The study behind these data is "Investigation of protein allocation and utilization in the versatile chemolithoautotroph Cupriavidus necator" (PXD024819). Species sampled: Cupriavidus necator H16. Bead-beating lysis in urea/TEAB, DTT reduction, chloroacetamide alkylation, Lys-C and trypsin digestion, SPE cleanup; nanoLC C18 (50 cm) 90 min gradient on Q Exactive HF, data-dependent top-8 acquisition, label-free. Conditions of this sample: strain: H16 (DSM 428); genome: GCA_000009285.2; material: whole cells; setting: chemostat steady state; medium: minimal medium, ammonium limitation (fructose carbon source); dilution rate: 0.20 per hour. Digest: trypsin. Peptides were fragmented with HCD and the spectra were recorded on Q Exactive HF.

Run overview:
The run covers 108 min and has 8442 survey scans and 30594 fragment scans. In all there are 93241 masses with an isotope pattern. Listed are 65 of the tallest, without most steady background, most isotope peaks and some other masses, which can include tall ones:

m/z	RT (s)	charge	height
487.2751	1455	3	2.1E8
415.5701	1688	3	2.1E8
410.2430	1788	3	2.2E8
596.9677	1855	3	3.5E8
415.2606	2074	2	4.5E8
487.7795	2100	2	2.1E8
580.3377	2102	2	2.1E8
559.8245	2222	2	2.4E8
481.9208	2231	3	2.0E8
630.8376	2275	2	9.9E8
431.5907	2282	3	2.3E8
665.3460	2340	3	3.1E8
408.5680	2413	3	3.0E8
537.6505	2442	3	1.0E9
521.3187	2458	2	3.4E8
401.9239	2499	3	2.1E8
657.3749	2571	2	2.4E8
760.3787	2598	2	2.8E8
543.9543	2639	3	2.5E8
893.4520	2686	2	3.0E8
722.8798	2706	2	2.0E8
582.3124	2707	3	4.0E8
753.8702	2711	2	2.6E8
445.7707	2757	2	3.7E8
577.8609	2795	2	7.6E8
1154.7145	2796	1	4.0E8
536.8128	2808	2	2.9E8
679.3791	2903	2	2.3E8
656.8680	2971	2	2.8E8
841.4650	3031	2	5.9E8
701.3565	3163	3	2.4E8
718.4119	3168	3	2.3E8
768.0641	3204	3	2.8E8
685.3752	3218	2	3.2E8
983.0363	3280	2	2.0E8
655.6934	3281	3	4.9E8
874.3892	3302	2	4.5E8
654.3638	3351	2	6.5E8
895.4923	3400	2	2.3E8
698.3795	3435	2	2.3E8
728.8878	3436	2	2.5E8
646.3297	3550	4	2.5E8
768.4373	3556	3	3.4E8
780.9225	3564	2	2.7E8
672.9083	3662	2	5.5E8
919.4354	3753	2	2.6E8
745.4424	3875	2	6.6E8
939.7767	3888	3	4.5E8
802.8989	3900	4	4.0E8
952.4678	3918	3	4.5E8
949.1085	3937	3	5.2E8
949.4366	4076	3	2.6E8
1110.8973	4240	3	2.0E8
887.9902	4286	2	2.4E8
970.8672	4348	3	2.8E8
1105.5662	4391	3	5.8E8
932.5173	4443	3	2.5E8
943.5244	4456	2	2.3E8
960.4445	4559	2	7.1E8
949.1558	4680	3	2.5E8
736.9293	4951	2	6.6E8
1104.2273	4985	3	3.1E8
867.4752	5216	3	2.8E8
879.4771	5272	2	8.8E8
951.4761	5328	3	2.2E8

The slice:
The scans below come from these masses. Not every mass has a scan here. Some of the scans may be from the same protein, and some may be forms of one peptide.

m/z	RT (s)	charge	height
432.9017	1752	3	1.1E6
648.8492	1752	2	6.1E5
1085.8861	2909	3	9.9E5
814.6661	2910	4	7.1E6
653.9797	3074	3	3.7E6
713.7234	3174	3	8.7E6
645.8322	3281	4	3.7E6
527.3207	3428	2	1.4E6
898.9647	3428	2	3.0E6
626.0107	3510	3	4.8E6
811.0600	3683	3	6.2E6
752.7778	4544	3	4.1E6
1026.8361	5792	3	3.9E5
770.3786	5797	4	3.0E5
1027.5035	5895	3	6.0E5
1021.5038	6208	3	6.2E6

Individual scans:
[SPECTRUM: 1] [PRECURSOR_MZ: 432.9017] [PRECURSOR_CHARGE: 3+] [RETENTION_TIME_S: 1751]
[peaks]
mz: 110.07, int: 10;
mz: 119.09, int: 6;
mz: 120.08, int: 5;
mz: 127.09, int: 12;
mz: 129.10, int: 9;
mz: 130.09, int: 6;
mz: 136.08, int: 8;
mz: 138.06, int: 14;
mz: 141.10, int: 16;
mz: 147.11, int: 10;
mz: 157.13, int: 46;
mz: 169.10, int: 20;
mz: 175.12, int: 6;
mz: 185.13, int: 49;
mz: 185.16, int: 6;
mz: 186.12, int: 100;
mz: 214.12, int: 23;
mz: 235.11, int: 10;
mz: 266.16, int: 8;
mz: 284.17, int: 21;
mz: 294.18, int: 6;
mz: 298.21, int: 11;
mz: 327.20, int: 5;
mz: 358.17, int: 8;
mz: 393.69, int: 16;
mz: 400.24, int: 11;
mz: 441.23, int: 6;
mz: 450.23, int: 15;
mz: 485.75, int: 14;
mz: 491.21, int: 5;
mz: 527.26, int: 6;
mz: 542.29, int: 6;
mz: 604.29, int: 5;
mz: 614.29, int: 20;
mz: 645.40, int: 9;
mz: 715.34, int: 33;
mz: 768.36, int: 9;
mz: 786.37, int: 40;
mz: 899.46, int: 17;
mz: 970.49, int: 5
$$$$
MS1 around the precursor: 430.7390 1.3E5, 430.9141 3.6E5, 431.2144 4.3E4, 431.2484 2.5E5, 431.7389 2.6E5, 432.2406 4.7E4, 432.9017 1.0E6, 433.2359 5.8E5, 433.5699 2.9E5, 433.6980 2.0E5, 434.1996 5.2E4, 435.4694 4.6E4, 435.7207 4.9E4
Top hit: NVLALATSQDHK (0.99)
From: Phosphoribosylamine--glycine ligase (purD, Q0KD60)
Fragment annotation: 186.12: a2, 185.13: internal-LA, 157.13: internal-LA-28, 786.37: y7, 715.34: y6, 214.12: b2, 284.17: y2, 614.29: y5, 899.46: y8, 393.69: y7^2, 450.23: y8^2, 485.75: y9^2, 298.21: internal-LAL, 147.11: y1, 110.07: immonium H, 768.36: y7-18, 129.10: y1-18, 358.17: y6^2, 266.16: y2-18, 527.26: y4, 441.23: y8-18^2, 542.29: y10^2, 130.09: y1-17, 970.49: y9, 327.20: b3

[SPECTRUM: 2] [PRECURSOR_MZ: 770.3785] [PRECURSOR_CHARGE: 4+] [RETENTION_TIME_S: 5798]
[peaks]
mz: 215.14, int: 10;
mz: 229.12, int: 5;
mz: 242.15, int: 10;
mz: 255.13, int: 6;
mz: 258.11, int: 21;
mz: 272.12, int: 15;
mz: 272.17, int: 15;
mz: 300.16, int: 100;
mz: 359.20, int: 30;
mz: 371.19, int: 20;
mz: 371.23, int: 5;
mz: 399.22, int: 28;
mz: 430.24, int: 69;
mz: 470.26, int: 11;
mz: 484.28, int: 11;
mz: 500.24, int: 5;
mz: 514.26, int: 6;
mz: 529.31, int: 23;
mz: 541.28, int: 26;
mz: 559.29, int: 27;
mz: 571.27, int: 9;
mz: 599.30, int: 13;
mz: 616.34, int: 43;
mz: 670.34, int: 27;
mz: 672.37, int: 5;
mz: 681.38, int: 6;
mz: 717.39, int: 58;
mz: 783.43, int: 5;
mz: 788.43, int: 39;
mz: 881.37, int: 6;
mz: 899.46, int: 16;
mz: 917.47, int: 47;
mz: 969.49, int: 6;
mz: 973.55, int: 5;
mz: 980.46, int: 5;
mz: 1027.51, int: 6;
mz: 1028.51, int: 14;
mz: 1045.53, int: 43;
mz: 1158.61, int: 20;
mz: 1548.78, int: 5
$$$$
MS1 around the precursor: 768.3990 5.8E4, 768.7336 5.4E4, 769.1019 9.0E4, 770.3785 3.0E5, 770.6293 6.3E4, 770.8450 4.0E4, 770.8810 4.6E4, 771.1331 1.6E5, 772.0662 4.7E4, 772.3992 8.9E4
Top hit: DALVAEAIDAAFDQTM[+15.9949]ELLQEATSVASPR (0.99)
From: Transcriptional regulator, TetR/AcrR-family (H16_A1727, Q0KAX0)
Fragment annotation: 300.16: b3, 430.24: y4, 717.39: y7, 917.47: y9, 616.34: y6, 1045.53: y10, 788.43: y8, 359.20: y3, 399.22: b4, 670.34: b7, 529.31: y5, 258.11: internal-QE, 1158.61: y11, 371.19: internal-LQE, 899.46: y9-18, 272.12: internal-AEA, 272.17: y2, 1028.51: y10-17, 599.30: b6, 470.26: b5, 484.28: internal-ELLQ, 242.15: internal-LQ, 514.26: y10-18^2, 969.49: b10, 1027.51: y10-18, 371.23: a4, 783.43: b8, 229.12: internal-ID

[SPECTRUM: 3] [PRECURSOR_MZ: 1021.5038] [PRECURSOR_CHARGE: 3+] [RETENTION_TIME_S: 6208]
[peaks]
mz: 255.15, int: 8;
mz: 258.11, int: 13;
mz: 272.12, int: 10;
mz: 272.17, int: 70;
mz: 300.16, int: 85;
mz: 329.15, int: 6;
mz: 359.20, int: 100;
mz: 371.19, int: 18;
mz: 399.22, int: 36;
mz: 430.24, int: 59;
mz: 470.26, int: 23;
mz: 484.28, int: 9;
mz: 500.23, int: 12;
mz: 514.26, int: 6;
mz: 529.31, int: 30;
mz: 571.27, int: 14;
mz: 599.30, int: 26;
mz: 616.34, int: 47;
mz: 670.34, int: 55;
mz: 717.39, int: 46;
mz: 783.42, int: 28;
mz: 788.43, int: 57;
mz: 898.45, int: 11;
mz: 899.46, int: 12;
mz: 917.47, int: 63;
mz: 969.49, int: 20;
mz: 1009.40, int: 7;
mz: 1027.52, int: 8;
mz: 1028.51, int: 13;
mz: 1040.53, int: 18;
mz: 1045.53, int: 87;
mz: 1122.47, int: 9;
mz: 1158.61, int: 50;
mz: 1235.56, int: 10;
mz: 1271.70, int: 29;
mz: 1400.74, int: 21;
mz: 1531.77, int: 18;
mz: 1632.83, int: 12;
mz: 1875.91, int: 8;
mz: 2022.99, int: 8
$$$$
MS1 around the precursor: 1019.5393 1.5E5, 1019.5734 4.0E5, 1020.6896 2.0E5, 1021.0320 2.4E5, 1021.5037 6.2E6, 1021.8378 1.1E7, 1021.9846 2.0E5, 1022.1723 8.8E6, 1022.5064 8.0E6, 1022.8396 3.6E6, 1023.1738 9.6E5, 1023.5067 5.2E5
Relative to scan 2, the neutral mass is about 16.00 Da lighter. The peaks in common include scan 2's y4, y5, y6, y7, y8, y9, y10 and y11.
Top hit: DALVAEAIDAAFDQTMELLQEATSVASPR (0.99)
From: Transcriptional regulator, TetR/AcrR-family (H16_A1727, Q0KAX0)
Fragment annotation: 359.20: y3, 1045.53: y10, 300.16: b3, 272.17: y2, 917.47: y9, 430.24: y4, 788.43: y8, 670.34: b7, 1158.61: y11, 616.34: y6, 717.39: y7, 399.22: b4, 529.31: y5, 1271.70: y12, 783.42: b8, 599.30: b6, 470.26: b5, 1400.74: y13, 969.49: b10, 1040.53: b11, 371.19: internal-LQE, 1531.77: y14, 1028.51: y10-17, 258.11: internal-QE, 899.46: y9-18, 1632.83: y15, 898.45: b9, 272.12: internal-AEA, 484.28: internal-ELLQ, 2022.99: y18, 255.15: y2-17, 1027.52: y10-18, 1875.91: y17, 514.26: y10-18^2, 329.15: internal-QEA

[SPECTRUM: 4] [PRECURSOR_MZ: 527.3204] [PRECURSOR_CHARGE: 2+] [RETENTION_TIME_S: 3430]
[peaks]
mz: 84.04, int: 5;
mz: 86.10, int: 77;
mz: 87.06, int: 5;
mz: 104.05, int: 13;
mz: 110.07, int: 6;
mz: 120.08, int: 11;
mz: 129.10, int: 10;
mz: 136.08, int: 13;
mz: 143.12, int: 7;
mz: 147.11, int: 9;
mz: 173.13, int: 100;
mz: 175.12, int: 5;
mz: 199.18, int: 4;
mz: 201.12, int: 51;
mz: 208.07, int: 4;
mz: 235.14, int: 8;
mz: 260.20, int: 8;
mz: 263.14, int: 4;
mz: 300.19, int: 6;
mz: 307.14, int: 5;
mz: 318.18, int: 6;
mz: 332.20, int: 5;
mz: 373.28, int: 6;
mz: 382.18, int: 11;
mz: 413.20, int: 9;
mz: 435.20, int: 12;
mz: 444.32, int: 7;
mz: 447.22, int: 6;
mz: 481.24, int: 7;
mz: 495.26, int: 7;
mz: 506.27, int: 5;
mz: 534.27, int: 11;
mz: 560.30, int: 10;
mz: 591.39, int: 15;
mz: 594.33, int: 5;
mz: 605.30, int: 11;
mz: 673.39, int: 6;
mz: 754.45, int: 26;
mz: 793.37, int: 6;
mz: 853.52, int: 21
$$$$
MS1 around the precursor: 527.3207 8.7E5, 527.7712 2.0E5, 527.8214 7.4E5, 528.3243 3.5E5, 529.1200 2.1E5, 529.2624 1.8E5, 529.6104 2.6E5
Top hit: SLVYFALLK (0.99)
From: Cystathionine beta-lyase (metC, Q0KBN9)
Fragment annotation: 173.13: a2, 86.10: immonium L/I, 201.12: b2, 754.45: y6, 853.52: y7, 591.39: y5, 136.08: immonium Y, 382.18: internal-YFA, 120.08: immonium F, 129.10: y1-18, 147.11: y1, 260.20: y2, 235.14: internal-VY-28, 444.32: y4, 481.24: internal-VYFA, 495.26: internal-YFAL, 373.28: y3, 300.19: b3, 332.20: internal-FAL, 263.14: internal-VY

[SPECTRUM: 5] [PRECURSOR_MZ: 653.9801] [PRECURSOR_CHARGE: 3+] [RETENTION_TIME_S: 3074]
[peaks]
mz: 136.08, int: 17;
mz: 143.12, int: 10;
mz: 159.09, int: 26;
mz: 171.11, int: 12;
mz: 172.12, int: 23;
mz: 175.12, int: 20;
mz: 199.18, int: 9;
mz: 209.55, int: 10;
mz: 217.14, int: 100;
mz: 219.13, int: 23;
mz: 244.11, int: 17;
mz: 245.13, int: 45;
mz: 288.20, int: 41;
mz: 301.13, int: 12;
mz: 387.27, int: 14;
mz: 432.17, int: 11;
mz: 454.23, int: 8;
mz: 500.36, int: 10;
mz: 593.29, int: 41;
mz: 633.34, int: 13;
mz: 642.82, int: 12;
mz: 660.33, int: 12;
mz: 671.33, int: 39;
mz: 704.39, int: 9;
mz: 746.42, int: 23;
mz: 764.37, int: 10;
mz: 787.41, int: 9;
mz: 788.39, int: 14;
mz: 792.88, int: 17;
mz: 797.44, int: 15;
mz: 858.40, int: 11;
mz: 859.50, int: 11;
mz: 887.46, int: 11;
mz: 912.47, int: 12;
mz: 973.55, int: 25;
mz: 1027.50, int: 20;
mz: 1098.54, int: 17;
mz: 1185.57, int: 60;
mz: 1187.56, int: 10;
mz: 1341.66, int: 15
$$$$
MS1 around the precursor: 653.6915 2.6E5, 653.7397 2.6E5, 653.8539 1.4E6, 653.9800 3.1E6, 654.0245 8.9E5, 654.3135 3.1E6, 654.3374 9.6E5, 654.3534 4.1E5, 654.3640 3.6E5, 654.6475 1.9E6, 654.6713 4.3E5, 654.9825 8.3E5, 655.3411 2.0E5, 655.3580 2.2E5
Top hit: MLMGWGVSADDC[+57.0215]HLVLR (0.99)
From: Cystathionine beta-lyase (metC, Q0KBN9)
Fragment annotation: 217.14: a2, 1185.57: y10, 245.13: b2, 593.29: y10^2, 288.20: y2, 671.33: y12^2, 159.09: immonium W, 175.12: y1, 1027.50: y8, 792.88: y14^2, 244.11: internal-GW, 1098.54: y9, 797.44: y6, 1341.66: y12, 387.27: y3, 301.13: internal-GWG, 912.47: y7, 642.82: y11^2, 858.40: y15^2, 432.17: internal-MGWG, 764.37: y13^2, 500.36: y4

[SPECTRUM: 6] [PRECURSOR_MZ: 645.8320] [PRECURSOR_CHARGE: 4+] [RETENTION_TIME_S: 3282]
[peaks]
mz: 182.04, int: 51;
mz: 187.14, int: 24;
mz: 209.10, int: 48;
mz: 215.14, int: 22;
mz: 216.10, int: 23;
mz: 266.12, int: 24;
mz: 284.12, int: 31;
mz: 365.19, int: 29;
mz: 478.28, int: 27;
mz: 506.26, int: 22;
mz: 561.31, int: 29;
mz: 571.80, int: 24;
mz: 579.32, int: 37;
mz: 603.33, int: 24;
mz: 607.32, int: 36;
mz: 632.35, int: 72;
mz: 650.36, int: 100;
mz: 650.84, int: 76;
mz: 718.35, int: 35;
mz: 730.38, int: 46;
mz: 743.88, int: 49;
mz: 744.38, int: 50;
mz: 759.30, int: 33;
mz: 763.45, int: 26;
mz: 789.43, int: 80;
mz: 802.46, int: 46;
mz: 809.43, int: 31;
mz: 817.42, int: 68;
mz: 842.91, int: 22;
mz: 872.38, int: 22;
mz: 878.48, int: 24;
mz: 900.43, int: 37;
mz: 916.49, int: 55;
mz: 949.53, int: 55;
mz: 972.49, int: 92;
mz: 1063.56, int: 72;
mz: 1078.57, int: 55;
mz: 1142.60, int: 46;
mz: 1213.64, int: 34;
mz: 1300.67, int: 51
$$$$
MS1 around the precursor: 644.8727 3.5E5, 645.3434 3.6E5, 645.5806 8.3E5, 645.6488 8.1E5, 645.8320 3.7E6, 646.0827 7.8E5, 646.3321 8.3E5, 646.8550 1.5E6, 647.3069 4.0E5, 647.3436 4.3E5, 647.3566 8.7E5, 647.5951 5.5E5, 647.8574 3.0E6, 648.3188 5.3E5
Top hit: AHGVLTAIDNTWSAGIYFRPFDK picked at isotope +1 (0.99)
From: Cystathionine beta-lyase (metC, Q0KBN9)
Fragment annotation: 650.36: b7, 972.49: y7, 650.84: y11^2, 632.35: b7-18, 1300.67: y11, 744.38: y12^2 iso1, 743.88: y12^2, 209.10: b2, 1142.60: y9, 900.43: y15-17^2, 579.32: b6, 607.32: y10^2, 1213.64: y10, 809.43: y6, 561.31: b6-18, 365.19: b4, 478.28: b5, 763.45: b8, 187.14: internal-LT-28, 266.12: b3, 878.48: b9, 571.80: y9^2, 216.10: internal-NT, 506.26: y4, 215.14: internal-LT, 842.91: y14-17^2

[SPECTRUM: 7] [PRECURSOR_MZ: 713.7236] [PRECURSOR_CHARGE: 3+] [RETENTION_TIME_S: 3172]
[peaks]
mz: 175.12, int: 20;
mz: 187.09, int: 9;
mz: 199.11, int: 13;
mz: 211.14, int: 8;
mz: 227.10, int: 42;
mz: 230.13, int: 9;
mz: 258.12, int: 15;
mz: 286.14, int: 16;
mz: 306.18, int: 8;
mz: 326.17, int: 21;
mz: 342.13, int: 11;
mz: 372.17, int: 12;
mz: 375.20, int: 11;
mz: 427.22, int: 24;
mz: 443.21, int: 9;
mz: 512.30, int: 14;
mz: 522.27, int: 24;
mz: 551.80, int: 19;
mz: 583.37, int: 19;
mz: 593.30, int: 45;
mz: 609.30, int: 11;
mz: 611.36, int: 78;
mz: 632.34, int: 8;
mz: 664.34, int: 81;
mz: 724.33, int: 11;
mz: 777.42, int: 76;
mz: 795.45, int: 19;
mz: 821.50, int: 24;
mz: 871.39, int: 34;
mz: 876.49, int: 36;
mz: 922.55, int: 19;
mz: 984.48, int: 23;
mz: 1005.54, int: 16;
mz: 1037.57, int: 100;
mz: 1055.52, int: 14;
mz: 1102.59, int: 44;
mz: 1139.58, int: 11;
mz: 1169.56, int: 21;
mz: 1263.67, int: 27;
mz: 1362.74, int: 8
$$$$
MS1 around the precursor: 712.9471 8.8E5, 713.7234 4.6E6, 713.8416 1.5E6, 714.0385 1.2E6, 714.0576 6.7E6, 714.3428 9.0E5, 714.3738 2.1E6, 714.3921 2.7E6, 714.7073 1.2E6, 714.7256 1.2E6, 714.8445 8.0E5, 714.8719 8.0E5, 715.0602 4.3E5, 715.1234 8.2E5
Top hit: RLQNVPLTDPEVIAAFAER (0.99)
From: Phosphoribosylamine--glycine ligase (purD, Q0KD60)
Fragment annotation: 1037.57: b9, 664.34: y6, 611.36: b5, 777.42: y7, 593.30: y5, 1102.59: y10, 227.10: internal-PE, 876.49: y8, 1263.67: b11, 522.27: y4, 427.22: internal-PLTD, 821.50: b7, 326.17: internal-PEV, 175.12: y1, 551.80: y10^2, 583.37: a5, 922.55: b8, 1005.54: y9, 512.30: b4, 199.11: internal-PE-28, 375.20: y3, 342.13: internal-DPE, 211.14: internal-PL, 1362.74: b12, 306.18: b5^2, 632.34: b11^2

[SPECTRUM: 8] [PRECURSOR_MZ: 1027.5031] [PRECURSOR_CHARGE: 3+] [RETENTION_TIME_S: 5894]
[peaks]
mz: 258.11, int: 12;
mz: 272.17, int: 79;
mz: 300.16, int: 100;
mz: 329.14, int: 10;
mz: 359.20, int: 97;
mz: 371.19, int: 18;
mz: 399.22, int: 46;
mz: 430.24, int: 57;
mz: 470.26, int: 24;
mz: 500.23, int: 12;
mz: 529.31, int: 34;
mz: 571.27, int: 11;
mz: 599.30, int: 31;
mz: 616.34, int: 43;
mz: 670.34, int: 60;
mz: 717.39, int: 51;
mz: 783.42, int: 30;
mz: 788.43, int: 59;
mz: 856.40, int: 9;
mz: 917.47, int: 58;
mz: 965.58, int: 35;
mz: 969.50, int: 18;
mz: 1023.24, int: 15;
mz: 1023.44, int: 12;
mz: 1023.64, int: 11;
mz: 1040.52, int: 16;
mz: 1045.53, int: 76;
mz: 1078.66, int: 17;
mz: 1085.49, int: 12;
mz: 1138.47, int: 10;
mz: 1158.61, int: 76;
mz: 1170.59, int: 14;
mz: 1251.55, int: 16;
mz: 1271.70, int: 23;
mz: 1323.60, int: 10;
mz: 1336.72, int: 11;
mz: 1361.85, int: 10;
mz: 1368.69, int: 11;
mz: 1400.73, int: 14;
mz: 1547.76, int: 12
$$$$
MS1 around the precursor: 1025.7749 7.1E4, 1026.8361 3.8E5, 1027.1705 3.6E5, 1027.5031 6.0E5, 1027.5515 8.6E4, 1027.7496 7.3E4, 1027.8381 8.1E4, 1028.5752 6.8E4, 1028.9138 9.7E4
Top hit: DALVAEAIDAAFDQTM[+15.9949]ELLQEATSVASPR picked at isotope +2 (0.98)
From: Transcriptional regulator, TetR/AcrR-family (H16_A1727, Q0KAX0)
Fragment annotation: 300.16: b3, 359.20: y3, 272.17: y2, 1158.61: y11, 1045.53: y10, 670.34: b7, 788.43: y8, 917.47: y9, 430.24: y4, 717.39: y7, 399.22: b4, 616.34: y6, 529.31: y5, 599.30: b6, 783.42: b8, 470.26: b5, 1271.70: y12, 969.50: b10, 371.19: internal-LQE, 1040.52: b11, 1400.73: y13, 1547.76: y14, 258.11: internal-QE, 329.14: internal-QEA

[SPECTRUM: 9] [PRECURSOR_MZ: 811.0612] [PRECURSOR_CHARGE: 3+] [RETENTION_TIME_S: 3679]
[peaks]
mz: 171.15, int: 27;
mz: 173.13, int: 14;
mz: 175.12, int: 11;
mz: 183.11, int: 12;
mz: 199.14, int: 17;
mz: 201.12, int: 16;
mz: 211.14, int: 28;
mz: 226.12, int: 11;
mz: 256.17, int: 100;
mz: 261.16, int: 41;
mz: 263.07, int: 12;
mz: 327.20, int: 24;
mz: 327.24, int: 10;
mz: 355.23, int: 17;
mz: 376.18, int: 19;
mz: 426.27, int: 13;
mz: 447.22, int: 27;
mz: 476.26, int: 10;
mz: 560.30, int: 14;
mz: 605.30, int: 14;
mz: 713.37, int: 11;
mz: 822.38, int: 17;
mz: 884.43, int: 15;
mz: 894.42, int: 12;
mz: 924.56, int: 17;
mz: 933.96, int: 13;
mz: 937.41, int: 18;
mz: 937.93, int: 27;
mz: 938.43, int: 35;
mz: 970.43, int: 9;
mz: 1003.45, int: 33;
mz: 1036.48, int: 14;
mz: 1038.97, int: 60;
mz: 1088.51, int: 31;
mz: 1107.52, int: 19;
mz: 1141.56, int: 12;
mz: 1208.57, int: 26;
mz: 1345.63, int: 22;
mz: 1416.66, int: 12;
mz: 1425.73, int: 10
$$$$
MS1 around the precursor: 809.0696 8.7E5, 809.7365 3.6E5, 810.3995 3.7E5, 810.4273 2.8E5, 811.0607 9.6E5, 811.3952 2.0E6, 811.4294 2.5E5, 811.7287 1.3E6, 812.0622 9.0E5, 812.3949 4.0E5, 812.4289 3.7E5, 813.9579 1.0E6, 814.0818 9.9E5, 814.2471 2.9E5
Top hit: GVVVAMSLEEAHTAVDMMLADNK (0.99)
From: Phosphoribosylamine--glycine ligase (purD, Q0KD60)
Fragment annotation: 256.17: b3, 1038.97: y19^2, 261.16: y2, 938.43: y17^2 iso1, 1003.45: y18^2, 1088.51: y20^2, 171.15: internal-VV-28, 447.22: y4, 937.93: y17^2, 1208.57: y11, 1345.63: y12, 1107.52: y10, 376.18: y3, 937.41: y8, 199.14: internal-VV, 822.38: y7, 355.23: b4, 201.12: internal-SL, 560.30: y5, 173.13: internal-SL-28, 1036.48: y9, 426.27: b5, 183.11: internal-SL-18, 894.42: y16^2, 1416.66: y13, 327.24: a4

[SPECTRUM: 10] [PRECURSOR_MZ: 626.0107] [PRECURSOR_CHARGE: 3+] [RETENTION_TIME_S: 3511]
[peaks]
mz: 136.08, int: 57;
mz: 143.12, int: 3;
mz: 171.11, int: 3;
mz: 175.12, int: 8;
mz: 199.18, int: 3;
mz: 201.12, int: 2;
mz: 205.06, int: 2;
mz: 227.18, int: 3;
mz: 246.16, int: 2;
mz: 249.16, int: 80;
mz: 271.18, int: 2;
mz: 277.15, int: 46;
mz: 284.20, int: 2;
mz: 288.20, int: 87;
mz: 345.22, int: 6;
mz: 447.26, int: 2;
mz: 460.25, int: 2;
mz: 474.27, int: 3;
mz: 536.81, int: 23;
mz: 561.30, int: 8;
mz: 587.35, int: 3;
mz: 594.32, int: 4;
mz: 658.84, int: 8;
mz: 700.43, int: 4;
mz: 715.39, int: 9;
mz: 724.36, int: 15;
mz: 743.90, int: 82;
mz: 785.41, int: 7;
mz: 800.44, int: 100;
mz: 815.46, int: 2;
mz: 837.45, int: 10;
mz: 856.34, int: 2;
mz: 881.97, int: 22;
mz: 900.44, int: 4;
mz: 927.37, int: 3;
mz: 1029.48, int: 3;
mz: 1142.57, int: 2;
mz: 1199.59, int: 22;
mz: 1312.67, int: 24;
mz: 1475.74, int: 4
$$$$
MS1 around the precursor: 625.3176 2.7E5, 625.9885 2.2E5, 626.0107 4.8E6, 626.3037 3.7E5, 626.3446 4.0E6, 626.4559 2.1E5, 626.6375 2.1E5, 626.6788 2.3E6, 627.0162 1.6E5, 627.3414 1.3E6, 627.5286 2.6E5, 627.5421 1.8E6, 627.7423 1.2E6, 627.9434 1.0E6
Top hit: LYIGLEDTRDLIADLR (0.99)
From: Cystathionine beta-lyase (metC, Q0KBN9)
Fragment annotation: 800.44: y14^2, 288.20: y2, 743.90: y13^2, 249.16: a2, 136.08: immonium Y, 277.15: b2, 536.81: y9^2, 881.97: y15^2, 715.39: y12^2, 175.12: y1, 658.84: y11^2, 594.32: y10^2, 700.43: y6, 474.27: y4, 171.11: internal-IG, 587.35: y5, 199.18: internal-LI-28, 143.12: internal-IG-28, 227.18: internal-LI, 271.18: y2-17, 447.26: b4, 284.20: internal-IGL, 815.46: y7

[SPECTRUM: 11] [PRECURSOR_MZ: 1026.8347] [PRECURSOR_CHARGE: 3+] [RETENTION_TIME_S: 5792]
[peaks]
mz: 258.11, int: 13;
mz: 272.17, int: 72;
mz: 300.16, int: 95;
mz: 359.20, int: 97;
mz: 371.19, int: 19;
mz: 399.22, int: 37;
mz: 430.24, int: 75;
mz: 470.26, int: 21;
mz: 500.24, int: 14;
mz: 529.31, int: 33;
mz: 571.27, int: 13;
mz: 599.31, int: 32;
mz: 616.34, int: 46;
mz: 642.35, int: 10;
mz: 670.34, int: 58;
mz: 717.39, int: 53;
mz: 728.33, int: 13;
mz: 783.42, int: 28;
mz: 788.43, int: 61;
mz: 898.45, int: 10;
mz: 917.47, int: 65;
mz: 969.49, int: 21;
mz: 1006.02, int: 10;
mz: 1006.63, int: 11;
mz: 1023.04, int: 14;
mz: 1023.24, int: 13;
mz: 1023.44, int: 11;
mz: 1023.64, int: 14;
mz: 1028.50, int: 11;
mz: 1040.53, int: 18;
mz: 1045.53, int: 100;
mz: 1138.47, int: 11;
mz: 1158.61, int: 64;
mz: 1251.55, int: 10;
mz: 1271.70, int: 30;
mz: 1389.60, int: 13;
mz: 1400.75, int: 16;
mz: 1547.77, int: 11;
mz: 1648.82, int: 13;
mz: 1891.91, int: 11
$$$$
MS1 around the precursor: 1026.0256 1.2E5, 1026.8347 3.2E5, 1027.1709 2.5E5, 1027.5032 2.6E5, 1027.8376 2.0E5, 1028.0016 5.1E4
Same neutral mass as scan 2, in a different charge state and at about the same time. Shared peaks include that scan's y4, y5, y6, y7, y8, y9, y10 and y11.
Top hit: DALVAEAIDAAFDQTM[+15.9949]ELLQEATSVASPR (0.99)
From: Transcriptional regulator, TetR/AcrR-family (H16_A1727, Q0KAX0)
Fragment annotation: 1045.53: y10, 359.20: y3, 300.16: b3, 430.24: y4, 272.17: y2, 917.47: y9, 1158.61: y11, 788.43: y8, 670.34: b7, 717.39: y7, 616.34: y6, 399.22: b4, 529.31: y5, 599.31: b6, 1271.70: y12, 783.42: b8, 470.26: b5, 969.49: b10, 371.19: internal-LQE, 1040.53: b11, 1400.75: y13, 1648.82: y15, 258.11: internal-QE, 1028.50: y10-17, 1891.91: y17, 1547.77: y14, 642.35: a7, 898.45: b9

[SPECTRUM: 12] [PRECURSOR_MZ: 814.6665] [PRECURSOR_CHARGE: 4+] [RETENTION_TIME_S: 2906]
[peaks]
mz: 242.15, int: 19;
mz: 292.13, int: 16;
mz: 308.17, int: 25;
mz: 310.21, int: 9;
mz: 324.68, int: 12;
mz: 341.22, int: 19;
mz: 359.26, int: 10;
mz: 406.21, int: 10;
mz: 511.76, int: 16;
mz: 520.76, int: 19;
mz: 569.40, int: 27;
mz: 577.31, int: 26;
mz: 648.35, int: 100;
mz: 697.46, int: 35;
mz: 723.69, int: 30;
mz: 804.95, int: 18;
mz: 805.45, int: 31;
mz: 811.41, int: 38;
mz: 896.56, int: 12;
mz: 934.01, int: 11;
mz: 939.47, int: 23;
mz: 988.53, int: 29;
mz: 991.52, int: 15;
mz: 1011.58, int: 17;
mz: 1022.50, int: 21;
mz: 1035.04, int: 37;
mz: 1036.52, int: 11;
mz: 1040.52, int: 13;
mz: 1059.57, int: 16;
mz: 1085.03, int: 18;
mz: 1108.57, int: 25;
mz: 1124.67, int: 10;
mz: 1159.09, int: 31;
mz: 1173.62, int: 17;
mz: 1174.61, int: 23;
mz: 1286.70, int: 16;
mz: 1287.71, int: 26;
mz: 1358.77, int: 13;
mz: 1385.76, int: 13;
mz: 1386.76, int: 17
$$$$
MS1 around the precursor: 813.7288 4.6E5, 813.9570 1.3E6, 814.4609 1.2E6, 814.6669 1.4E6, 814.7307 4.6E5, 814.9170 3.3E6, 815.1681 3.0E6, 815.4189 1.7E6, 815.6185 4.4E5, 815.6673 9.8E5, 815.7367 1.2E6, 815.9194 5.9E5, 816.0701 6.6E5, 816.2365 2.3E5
Top hit: HGIPTAAYQTFSDATQAHAYIDAQGAPIVIK (0.99)
From: Phosphoribosylamine--glycine ligase (purD, Q0KD60)
Fragment annotation: 648.35: b7, 811.41: b8, 1035.04: y20^2, 697.46: y7, 1159.09: y22^2, 569.40: y5, 577.31: b6, 308.17: b3, 1108.57: y21^2, 939.47: b9, 1022.50: b10-18, 520.76: b10^2, 1011.58: y10, 292.13: internal-YQ, 511.76: b10-18^2, 991.52: y19^2, 1358.77: y13, 1040.52: b10, 324.68: b7^2, 896.56: y9, 934.01: y18^2, 1124.67: y11, 406.21: b8^2, 359.26: y3, 310.21: internal-PIV
Looks chimeric with: QIVLNAGEEASVVVAK (2+), giving 242.15: b2, 341.22: b3, 988.53: y10, 1059.57: y11, 1286.70: y13, 1385.76: y14

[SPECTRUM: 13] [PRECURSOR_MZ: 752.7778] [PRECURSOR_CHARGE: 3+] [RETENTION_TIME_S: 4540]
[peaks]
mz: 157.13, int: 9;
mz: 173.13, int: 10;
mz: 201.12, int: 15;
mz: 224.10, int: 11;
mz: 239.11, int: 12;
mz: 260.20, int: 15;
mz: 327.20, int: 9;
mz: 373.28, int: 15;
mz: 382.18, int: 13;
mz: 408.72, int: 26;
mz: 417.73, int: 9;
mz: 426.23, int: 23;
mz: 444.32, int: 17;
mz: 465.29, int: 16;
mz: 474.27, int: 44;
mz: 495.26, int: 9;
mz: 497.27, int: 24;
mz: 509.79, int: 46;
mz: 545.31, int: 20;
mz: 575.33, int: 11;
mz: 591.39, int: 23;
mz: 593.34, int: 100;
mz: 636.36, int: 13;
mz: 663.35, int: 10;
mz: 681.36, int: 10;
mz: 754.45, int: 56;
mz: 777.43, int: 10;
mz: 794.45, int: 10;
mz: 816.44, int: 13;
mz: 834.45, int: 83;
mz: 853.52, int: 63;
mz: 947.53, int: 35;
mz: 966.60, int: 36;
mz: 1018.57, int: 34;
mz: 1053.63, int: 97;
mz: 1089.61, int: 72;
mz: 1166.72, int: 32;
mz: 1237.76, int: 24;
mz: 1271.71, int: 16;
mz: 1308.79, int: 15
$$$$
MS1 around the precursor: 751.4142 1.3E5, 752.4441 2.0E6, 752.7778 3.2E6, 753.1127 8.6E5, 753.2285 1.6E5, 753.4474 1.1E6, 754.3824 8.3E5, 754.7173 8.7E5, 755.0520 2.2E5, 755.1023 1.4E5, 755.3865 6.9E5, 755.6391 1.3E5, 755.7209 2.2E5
Top hit: HTLLQPSGLAAISLVYFALLK picked at isotope +1 (0.99)
From: Cystathionine beta-lyase (metC, Q0KBN9)
Fragment annotation: 593.34: b5, 1053.63: y9, 834.45: b8, 1089.61: b11, 853.52: y7, 754.45: y6, 509.79: b10^2, 474.27: b9^2, 966.60: y8, 947.53: b9, 1018.57: b10, 1166.72: y10, 408.72: b8-18^2, 497.27: internal-PSGLAA, 1237.76: y11, 591.39: y5, 426.23: internal-LQPS, 545.31: b11^2, 444.32: y4, 1271.71: b13-18, 465.29: b4, 373.28: y3, 201.12: internal-IS, 1308.79: y12, 260.20: y2, 382.18: internal-YFA, 816.44: b8-18, 636.36: b13-18^2, 239.11: b2, 575.33: b5-18, 173.13: internal-IS-28, 777.43: b7, 417.73: b8^2, 495.26: internal-YFAL

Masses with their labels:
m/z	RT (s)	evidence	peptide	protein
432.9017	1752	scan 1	NVLALATSQDHK	purD
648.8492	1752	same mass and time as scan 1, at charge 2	NVLALATSQDHK	purD
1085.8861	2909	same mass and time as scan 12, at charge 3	HGIPTAAYQTFSDATQAHAYIDAQGAPIVIK	purD
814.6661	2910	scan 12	HGIPTAAYQTFSDATQAHAYIDAQGAPIVIK	purD
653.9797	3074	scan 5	MLMGWGVSADDC[+57.0215]HLVLR	metC
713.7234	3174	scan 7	RLQNVPLTDPEVIAAFAER	purD
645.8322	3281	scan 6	AHGVLTAIDNTWSAGIYFRPFDK picked at isotope +1	metC
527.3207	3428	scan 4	SLVYFALLK	metC
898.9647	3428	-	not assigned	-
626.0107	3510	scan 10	LYIGLEDTRDLIADLR	metC
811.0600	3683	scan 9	GVVVAMSLEEAHTAVDMMLADNK	purD
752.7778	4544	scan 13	HTLLQPSGLAAISLVYFALLK picked at isotope +1	metC
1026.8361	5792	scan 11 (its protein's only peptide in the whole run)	DALVAEAIDAAFDQTM[+15.9949]ELLQEATSVASPR	Transcriptional regulator, TetR/AcrR-family (Q0KAX0) (rests on one peptide)
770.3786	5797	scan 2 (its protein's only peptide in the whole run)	DALVAEAIDAAFDQTM[+15.9949]ELLQEATSVASPR	Transcriptional regulator, TetR/AcrR-family (Q0KAX0) (rests on one peptide)
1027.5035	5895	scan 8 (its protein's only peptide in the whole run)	DALVAEAIDAAFDQTM[+15.9949]ELLQEATSVASPR picked at isotope +2	Transcriptional regulator, TetR/AcrR-family (Q0KAX0) (rests on one peptide)
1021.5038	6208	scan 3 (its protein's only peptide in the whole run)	DALVAEAIDAAFDQTMELLQEATSVASPR	Transcriptional regulator, TetR/AcrR-family (Q0KAX0) (rests on one peptide)

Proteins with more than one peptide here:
- Scans 1, 7, 9 and 12: 4 peptides of Phosphoribosylamine--glycine ligase (purD, Q0KD60). These scans cover residues 42-60, 113-143, 152-174 and 203-214 of its 422 residues.
- Scans 4, 5, 6, 10 and 13: 5 peptides of Cystathionine beta-lyase (metC, Q0KBN9). These scans cover residues 88-108, 184-206, 246-262 and 383-398 of its 407 residues.